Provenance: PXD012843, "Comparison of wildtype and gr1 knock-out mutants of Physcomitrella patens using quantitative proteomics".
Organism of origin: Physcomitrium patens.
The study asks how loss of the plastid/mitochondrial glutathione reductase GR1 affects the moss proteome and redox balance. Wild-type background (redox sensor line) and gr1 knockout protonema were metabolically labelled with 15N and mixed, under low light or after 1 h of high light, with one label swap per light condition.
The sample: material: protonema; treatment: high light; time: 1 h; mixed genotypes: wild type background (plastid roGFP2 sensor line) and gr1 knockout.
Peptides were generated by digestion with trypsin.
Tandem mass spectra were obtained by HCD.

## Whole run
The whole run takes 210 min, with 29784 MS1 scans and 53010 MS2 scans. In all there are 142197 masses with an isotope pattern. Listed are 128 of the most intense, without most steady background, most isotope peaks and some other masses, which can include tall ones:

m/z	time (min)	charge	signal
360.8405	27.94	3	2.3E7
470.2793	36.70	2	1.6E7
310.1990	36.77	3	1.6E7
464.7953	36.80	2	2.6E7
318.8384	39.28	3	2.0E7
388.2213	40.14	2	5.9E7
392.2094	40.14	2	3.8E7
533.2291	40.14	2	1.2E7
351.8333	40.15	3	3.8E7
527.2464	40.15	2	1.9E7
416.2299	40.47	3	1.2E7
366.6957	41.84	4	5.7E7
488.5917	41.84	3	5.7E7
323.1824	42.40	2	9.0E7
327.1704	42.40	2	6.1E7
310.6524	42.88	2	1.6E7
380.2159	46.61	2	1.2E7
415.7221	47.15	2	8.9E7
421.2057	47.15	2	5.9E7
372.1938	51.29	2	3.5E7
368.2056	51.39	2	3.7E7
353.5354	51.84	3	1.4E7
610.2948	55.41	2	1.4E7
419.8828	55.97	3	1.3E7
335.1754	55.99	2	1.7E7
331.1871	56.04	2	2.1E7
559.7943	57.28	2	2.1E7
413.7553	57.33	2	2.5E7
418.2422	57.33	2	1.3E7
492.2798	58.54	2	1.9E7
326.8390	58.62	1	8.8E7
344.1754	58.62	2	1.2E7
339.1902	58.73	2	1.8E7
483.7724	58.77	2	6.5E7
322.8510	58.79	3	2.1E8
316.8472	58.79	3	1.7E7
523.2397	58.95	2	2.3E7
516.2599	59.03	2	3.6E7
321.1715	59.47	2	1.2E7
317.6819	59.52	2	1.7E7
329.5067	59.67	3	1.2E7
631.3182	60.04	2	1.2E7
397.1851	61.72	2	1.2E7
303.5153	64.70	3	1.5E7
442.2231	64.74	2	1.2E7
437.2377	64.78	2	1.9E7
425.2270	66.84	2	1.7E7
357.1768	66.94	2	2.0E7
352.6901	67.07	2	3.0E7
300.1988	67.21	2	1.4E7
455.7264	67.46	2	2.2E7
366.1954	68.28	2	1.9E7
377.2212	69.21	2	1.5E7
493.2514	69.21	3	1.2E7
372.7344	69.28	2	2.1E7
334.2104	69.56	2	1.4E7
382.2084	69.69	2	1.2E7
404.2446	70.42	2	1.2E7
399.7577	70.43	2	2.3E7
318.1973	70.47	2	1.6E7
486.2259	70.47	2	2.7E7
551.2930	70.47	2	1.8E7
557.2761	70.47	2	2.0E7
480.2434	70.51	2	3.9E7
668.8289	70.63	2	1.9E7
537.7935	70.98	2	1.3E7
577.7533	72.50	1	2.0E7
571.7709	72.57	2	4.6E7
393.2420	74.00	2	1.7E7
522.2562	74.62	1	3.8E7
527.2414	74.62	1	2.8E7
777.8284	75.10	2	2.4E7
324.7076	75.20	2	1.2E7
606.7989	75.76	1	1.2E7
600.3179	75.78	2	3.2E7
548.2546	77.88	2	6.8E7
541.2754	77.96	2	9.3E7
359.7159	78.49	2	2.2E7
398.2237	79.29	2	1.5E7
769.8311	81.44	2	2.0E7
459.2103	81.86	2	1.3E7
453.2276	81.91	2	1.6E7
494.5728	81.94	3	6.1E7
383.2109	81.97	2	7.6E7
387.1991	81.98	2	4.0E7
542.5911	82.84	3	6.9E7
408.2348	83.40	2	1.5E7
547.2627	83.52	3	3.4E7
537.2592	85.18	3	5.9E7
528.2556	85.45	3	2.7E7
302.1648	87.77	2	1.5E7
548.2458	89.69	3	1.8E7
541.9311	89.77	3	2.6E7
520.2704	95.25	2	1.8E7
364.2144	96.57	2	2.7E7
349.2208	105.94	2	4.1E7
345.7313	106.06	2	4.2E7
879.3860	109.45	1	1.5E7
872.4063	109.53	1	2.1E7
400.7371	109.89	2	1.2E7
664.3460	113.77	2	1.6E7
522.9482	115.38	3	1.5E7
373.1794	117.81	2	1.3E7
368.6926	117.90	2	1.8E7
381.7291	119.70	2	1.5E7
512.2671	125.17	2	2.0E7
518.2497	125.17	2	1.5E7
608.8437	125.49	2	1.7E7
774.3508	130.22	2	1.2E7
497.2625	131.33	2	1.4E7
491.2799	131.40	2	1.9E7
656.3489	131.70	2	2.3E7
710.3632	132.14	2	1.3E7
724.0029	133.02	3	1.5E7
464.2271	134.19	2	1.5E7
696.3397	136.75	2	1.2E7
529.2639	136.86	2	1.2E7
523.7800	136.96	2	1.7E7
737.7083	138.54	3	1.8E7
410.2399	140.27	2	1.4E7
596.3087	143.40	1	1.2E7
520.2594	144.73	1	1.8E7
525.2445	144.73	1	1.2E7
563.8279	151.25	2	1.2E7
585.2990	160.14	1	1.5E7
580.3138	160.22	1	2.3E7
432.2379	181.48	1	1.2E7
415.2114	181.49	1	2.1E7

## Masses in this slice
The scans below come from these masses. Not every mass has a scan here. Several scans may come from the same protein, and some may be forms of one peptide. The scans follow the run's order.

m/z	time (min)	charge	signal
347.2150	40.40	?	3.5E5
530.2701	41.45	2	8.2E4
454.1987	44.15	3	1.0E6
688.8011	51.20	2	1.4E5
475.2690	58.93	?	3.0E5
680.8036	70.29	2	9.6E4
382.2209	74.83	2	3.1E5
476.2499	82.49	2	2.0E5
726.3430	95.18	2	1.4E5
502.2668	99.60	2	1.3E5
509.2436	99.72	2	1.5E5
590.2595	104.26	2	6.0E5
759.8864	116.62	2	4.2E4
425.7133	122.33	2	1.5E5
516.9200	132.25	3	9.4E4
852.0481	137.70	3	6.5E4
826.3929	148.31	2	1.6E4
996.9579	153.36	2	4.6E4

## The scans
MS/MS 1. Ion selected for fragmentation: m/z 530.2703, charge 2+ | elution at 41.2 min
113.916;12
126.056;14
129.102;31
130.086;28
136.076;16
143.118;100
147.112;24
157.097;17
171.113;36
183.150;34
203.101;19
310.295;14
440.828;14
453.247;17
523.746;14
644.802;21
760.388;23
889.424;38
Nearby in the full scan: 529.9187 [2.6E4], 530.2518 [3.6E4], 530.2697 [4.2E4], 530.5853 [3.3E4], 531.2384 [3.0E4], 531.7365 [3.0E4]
Ions assigned: y1-H2O = 129.10; y1-NH3 = 130.09; a2 = 143.12; y1 = 147.11; b2 = 171.11; y7 = 760.39; y8 = 889.42
Suggested sequence: AVEANEAEVK
Confidence: probable
Protein: Uncharacterized protein (LOC112275526, A0A7I4CH93)

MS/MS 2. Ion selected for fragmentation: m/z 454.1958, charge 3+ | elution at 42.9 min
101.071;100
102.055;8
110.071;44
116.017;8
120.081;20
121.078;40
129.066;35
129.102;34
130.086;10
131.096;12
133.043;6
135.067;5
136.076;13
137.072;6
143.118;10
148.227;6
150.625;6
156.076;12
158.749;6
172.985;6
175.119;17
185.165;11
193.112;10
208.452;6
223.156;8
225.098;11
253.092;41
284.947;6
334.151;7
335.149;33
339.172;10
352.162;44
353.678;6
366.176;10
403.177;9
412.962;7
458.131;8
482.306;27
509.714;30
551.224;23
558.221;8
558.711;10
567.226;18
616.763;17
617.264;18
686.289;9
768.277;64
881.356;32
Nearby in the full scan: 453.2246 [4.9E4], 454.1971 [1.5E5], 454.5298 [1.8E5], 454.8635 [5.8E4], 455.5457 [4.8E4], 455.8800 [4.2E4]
Ions assigned: a2 = 101.07; imm(E) = 102.06; imm(H) = 110.07; b2 = 129.07; imm(C(cam)) = 133.04; y1 = 175.12; int. DH-CO = 225.10; int. DH = 253.09; y2 = 335.15; int. VDH = 352.16; int. DHI = 366.18; y8²⁺ = 509.71; y4 = 551.22; y9-H2O²⁺ = 558.22; y9-NH3²⁺ = 558.71; y9²⁺ = 567.23; y10²⁺ = 616.76; y10²⁺ 13C = 617.26; y6 = 768.28; y7 = 881.36
Suggested sequence: GAVDHIGC[Carbamidomethyl]SEC[Carbamidomethyl]R
Confidence: confident
Protein: Uncharacterized protein (LOC112287634, A0A2K1JZF7)

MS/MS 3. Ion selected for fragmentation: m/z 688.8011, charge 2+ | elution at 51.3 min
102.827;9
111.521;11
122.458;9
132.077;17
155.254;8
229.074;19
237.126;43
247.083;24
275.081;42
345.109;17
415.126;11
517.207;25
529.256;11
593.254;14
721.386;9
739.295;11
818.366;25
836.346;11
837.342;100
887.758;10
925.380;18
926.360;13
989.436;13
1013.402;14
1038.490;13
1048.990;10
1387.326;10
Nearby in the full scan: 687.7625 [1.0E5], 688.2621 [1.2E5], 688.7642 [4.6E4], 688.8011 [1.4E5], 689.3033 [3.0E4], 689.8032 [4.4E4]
Ions assigned: a2 = 247.08; b2 = 275.08; y5 = 593.25; y8 = 818.37; y10 = 989.44
Suggested sequence: NC[Carbamidomethyl]IGNPGAPDSM[Oxidation]K
Confidence: probable
Protein: Uncharacterized protein (LOC112287634, A0A2K1JZF7)

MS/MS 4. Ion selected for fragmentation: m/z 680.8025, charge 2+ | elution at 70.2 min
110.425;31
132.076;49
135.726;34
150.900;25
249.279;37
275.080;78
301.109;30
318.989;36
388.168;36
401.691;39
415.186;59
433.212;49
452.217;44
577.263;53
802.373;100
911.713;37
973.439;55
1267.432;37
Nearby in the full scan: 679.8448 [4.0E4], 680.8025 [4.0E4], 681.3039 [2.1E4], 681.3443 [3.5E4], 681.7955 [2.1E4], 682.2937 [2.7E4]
Relative to scan 3, the neutral mass is about 16.00 Da lighter. Recurring here: that scan's b2. Shifted by that mass: scan 3's y5 to 577.26, y8 to 802.37, y10 to 973.44.
Ions assigned: b2 = 275.08; b3 = 388.17; y8²⁺ = 401.69; y5 = 577.26; y8 = 802.37; y10 = 973.44
Suggested sequence: NC[Carbamidomethyl]IGNPGAPDSMK
Confidence: probable
Protein: Uncharacterized protein (LOC112287634, A0A2K1JZF7)

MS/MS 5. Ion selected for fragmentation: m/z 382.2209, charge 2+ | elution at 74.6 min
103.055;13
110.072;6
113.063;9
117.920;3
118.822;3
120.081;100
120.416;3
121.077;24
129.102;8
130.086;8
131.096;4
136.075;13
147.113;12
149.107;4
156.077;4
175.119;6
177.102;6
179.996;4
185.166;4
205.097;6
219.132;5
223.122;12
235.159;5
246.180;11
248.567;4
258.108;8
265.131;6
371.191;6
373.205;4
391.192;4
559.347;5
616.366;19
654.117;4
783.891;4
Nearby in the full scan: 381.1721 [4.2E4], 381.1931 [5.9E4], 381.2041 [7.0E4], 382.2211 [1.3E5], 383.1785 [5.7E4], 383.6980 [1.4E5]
Ions assigned: imm(F) = 120.08; y1-H2O = 129.10; y1-NH3 = 130.09; y1 = 147.11; a2 = 177.10; b2 = 205.10; y2 = 246.18; int. GEA = 258.11; int. GEAI = 371.19; y5 = 559.35; y6 = 616.37
Suggested sequence: FGEAIVK
Confidence: probable
Protein: fumarate hydratase (LOC112276185, A9S5C6)

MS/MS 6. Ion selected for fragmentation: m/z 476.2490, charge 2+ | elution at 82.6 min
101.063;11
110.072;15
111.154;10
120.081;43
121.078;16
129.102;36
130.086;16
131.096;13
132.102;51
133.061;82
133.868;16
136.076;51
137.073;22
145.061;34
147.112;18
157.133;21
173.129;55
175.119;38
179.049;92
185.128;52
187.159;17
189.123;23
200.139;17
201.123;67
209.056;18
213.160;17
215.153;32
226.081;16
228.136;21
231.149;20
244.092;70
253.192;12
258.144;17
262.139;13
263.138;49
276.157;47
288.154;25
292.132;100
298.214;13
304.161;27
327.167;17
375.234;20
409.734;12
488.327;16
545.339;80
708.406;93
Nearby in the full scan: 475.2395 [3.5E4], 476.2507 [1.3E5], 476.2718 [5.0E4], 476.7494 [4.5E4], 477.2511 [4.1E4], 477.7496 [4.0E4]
Ions assigned: imm(Y) = 136.08; y1 = 175.12; b2-H2O = 226.08; b2 = 244.09; y3 = 375.23; y7-H2O²⁺ = 409.73; y4 = 488.33; y5 = 545.34; y6 = 708.41
Suggested sequence: DQYGLVTR
Confidence: probable
Protein: glutamate--tRNA ligase (LOC112277462, A0A2K1IEL1)

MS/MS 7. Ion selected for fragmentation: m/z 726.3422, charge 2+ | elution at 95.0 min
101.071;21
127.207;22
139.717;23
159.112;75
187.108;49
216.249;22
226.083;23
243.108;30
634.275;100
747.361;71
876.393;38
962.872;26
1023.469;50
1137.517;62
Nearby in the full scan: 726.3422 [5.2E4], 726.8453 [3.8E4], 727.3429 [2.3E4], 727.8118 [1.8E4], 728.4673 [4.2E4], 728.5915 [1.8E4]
Ions assigned: imm(Q) = 101.07; a2 = 159.11; b2 = 187.11; int. QN = 243.11; y6 = 634.28; y7 = 747.36; y8 = 876.39; y9 = 1023.47; y10 = 1137.52
Suggested sequence: SVQNFEIGGESER
Confidence: confident
Protein: fumarate hydratase (LOC112276185, A9S5C6)

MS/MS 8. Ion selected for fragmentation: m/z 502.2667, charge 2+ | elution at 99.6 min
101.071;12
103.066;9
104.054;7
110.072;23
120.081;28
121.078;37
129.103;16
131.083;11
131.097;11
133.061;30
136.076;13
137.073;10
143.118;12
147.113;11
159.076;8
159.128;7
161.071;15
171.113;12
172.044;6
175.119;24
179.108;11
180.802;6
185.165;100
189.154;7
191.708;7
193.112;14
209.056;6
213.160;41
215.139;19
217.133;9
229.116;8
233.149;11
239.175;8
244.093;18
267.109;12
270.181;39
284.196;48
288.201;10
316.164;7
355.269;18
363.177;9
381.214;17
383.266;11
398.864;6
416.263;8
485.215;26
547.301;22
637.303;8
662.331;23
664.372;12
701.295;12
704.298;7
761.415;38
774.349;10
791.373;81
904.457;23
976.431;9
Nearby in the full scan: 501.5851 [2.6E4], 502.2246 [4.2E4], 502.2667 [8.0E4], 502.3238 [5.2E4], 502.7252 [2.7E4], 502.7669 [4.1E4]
Ions assigned: imm(Q) = 101.07; imm(M) = 104.05; y1 = 175.12; a2 = 185.17; b2 = 213.16; y2 = 288.20; y3 = 416.26; y4 = 547.30; y5 = 662.33; y6-NH3 = 774.35; y6 = 791.37; y7 = 904.46
Suggested sequence: VLEDMQLR
Confidence: confident
Protein: glutamate--tRNA ligase (LOC112277462, A0A2K1IEL1)

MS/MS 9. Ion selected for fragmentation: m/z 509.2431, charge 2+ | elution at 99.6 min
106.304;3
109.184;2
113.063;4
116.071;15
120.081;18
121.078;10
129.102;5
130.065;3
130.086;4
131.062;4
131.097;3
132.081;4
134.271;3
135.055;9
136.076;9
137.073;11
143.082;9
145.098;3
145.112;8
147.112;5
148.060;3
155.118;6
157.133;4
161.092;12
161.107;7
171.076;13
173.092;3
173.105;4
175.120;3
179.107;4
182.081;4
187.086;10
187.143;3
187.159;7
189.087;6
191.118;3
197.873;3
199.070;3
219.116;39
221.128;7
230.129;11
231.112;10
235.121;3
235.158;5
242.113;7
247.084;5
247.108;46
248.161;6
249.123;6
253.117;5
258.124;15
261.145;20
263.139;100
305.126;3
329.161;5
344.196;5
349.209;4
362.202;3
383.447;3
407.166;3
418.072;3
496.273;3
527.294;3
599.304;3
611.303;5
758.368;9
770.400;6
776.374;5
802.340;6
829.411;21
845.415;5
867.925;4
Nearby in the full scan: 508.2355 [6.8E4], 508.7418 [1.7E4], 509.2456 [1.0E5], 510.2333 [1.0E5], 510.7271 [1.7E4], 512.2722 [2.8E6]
Ions assigned: imm(F) = 120.08; y1-H2O = 129.10; y1-NH3 = 130.09; y1 = 147.11; a2 = 161.09; b2-H2O = 171.08; b2 = 189.09; b3-H2O = 242.11; y2 = 248.16; y3 = 349.21; y4 = 496.27; y5 = 611.30; y6 = 758.37; y7 = 829.41
Suggested sequence: STAFDFTTK
Confidence: probable
Protein: Alpha-amylase (LOC112290588, A0A2K1JML3)

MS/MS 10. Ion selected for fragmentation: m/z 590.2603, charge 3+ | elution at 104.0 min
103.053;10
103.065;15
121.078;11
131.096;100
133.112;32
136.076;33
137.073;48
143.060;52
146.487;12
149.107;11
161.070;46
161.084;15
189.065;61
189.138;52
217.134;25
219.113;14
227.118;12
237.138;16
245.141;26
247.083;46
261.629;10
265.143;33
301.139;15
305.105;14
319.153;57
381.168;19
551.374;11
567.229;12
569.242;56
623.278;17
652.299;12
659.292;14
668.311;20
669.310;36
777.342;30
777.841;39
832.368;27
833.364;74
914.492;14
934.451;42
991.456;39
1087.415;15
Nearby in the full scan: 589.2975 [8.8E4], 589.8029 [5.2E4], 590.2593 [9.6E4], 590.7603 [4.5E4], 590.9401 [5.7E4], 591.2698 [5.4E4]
Ions assigned: no ion series assigned
Suggested sequence: none found

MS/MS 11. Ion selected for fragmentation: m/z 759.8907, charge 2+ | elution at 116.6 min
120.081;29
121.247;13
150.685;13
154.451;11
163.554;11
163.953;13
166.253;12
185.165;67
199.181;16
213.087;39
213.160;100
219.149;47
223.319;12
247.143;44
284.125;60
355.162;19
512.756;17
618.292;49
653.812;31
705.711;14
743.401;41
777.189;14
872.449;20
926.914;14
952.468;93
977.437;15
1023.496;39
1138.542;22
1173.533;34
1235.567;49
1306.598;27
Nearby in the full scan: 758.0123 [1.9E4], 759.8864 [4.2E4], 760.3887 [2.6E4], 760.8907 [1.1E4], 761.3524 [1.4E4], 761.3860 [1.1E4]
Ions assigned: a2 = 185.17; int. PD = 213.09; b2 = 213.16; int. APD = 284.13; int. APDA = 355.16; y11²⁺ = 618.29; y12²⁺ = 653.81; y8 = 952.47; y9 = 1023.50; y10 = 1138.54; y11 = 1235.57; y12 = 1306.60
Suggested sequence: IVAPDAPYSDETLK
Confidence: probable
Protein: Uncharacterized protein (LOC112275526, A0A7I4CH93)

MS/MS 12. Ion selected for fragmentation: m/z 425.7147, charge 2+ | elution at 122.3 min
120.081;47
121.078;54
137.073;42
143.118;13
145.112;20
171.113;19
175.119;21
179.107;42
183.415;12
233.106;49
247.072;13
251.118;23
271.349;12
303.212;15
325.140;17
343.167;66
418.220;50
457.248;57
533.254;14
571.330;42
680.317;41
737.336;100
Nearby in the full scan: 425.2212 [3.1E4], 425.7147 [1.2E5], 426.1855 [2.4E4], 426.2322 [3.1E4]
Ions assigned: imm(F) = 120.08; a2 = 143.12; b2 = 171.11; y1 = 175.12; y3 = 418.22; y4 = 533.25; y5 = 680.32; y6 = 737.34
Suggested sequence: IGFDGWR
Confidence: confident
Protein: Alpha-amylase (LOC112290588, A0A2K1JML3)

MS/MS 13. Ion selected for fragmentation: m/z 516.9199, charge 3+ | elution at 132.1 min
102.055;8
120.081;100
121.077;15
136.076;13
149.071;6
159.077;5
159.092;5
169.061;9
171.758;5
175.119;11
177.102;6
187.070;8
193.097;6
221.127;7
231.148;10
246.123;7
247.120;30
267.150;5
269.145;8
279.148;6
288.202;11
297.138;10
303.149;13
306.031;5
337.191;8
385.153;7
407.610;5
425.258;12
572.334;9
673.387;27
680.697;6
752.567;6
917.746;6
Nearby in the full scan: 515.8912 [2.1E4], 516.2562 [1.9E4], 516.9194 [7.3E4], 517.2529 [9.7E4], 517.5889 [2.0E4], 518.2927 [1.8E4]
Ions assigned: a1 = 102.06; imm(F) = 120.08; a2 = 159.08; b2-H2O = 169.06; y1 = 175.12; b2 = 187.07; y2 = 288.20; y5²⁺ = 337.19; y3 = 425.26; y4 = 572.33; y5 = 673.39
Suggested sequence: EGFNGEEITFHLR
Confidence: confident
Protein: Uncharacterized protein (LOC112287634, A0A2K1JZF7)

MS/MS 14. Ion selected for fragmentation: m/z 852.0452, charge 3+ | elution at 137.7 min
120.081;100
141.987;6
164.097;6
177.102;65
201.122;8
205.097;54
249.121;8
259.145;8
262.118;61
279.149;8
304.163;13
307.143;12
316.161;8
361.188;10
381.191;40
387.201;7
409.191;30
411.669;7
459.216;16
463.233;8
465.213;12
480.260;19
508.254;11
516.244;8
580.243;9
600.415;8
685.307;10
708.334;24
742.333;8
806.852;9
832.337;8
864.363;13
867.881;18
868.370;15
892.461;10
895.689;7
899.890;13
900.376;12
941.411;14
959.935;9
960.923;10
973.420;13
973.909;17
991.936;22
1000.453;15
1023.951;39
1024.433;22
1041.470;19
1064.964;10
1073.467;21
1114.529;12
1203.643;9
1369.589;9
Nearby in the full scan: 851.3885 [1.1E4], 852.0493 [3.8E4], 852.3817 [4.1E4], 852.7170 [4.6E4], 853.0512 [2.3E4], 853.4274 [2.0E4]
Ions assigned: imm(F) = 120.08; a2 = 177.10; int. VT = 201.12; b2 = 205.10; int. TF = 249.12; b3 = 262.12; a4 = 381.19; b4 = 409.19; y4 = 465.21; a5 = 480.26; b5 = 508.25; y5-CH4SO = 516.24; y5 = 580.24; y12²⁺ = 685.31; y6 = 708.33; y13²⁺ = 742.33; y14²⁺ = 806.85; y15²⁺ = 864.36; y16-CH4SO²⁺ = 867.88; y8 = 892.46; y16²⁺ = 899.89; y17²⁺ = 973.42; y18-CH4SO²⁺ = 991.94; y18²⁺ = 1023.95; y19-CH4SO²⁺ = 1041.47; y19-NH3²⁺ = 1064.96; y19²⁺ = 1073.47; y12 = 1369.59
Suggested sequence: GFGFVTFADENSM[Oxidation]NEAIKDM[Oxidation]NGK
Confidence: confident
Protein: Glycine-rich RNA-binding protein (PpGRP2, Q8LPB1)

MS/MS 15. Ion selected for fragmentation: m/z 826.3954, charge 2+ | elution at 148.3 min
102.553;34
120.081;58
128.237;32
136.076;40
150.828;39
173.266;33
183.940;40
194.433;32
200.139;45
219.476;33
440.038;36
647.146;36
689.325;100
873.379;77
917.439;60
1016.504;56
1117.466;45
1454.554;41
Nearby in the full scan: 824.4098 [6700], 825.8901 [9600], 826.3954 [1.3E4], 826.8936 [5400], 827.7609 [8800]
Ions assigned: imm(F) = 120.08; y7 = 689.33; y9 = 917.44; y10 = 1016.50
Suggested sequence: VDGSFEVDLPGAEMGK via the M+1 peak
Confidence: possible
Protein: glutamate--tRNA ligase (LOC112277462, A0A2K1IEL1), if the peptide is right

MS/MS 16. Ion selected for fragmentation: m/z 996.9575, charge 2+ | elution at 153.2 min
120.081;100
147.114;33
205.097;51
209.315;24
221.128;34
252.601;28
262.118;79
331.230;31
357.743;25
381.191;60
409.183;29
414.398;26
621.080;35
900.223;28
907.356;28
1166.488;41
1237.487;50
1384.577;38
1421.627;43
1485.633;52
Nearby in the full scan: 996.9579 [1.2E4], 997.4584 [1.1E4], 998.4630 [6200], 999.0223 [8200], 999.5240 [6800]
Relative to scan 14, the neutral mass is about 561.21 Da lighter. Shared peaks include that scan's b2, b3 and b4.
Ions assigned: imm(F) = 120.08; y1 = 147.11; b2 = 205.10; b3 = 262.12; y3 = 331.23; a4 = 381.19; b4 = 409.18; y10 = 1166.49; y12 = 1384.58; y13 = 1485.63
Suggested sequence: GFGFVTFADENSM[Oxidation]NEAIK
Confidence: probable
Protein: Glycine-rich RNA-binding protein (PpGRP2, Q8LPB1)

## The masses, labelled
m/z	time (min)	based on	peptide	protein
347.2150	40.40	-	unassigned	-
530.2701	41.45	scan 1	AVEANEAEVK	Uncharacterized protein (A0A7I4CH93)
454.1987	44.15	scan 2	GAVDHIGC[Carbamidomethyl]SEC[Carbamidomethyl]R	Uncharacterized protein (A0A2K1JZF7)
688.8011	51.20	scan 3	NC[Carbamidomethyl]IGNPGAPDSM[Oxidation]K	Uncharacterized protein (A0A2K1JZF7)
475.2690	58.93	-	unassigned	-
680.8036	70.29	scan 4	NC[Carbamidomethyl]IGNPGAPDSMK	Uncharacterized protein (A0A2K1JZF7)
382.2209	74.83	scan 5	FGEAIVK	fumarate hydratase (A9S5C6)
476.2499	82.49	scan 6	DQYGLVTR	glutamate--tRNA ligase (A0A2K1IEL1)
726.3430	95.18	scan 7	SVQNFEIGGESER	fumarate hydratase (A9S5C6)
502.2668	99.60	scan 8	VLEDMQLR	glutamate--tRNA ligase (A0A2K1IEL1)
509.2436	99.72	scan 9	STAFDFTTK	Alpha-amylase (A0A2K1JML3)
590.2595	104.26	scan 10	unassigned	-
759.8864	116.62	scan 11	IVAPDAPYSDETLK	Uncharacterized protein (A0A7I4CH93)
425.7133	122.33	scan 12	IGFDGWR	Alpha-amylase (A0A2K1JML3)
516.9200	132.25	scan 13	EGFNGEEITFHLR	Uncharacterized protein (A0A2K1JZF7)
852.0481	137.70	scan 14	GFGFVTFADENSM[Oxidation]NEAIKDM[Oxidation]NGK	PpGRP2
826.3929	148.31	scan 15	VDGSFEVDLPGAEMGK via the M+1 peak (uncertain)	glutamate--tRNA ligase (A0A2K1IEL1), if the peptide is right
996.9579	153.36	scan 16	GFGFVTFADENSM[Oxidation]NEAIK	PpGRP2

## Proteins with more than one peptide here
- Scans 1 and 11: 2 peptides of Uncharacterized protein (LOC112275526, A0A7I4CH93). These scans cover residues 87-100 and 1154-1163 of its 1865 residues.
- Scans 2, 3, 4 and 13: 3 peptides of Uncharacterized protein (LOC112287634, A0A2K1JZF7). These scans cover residues 200-211, 247-259 and 374-386 of its 426 residues.
- Scans 5 and 7: 2 peptides of fumarate hydratase (LOC112276185, A9S5C6). These scans cover residues 66-78 and 107-113 of its 500 residues.
- Scans 6 and 8: 2 peptides of glutamate--tRNA ligase (LOC112277462, A0A2K1IEL1). These scans cover residues 372-379 and 547-554 of its 671 residues. Scan 15 may belong here too.
- Scans 9 and 12: 2 peptides of Alpha-amylase (LOC112290588, A0A2K1JML3). These scans cover residues 312-318 and 379-387 of its 544 residues.
- Scans 14 and 16: 2 peptides of Glycine-rich RNA-binding protein (PpGRP2, Q8LPB1). These scans cover residues 47-69 of its 178 residues.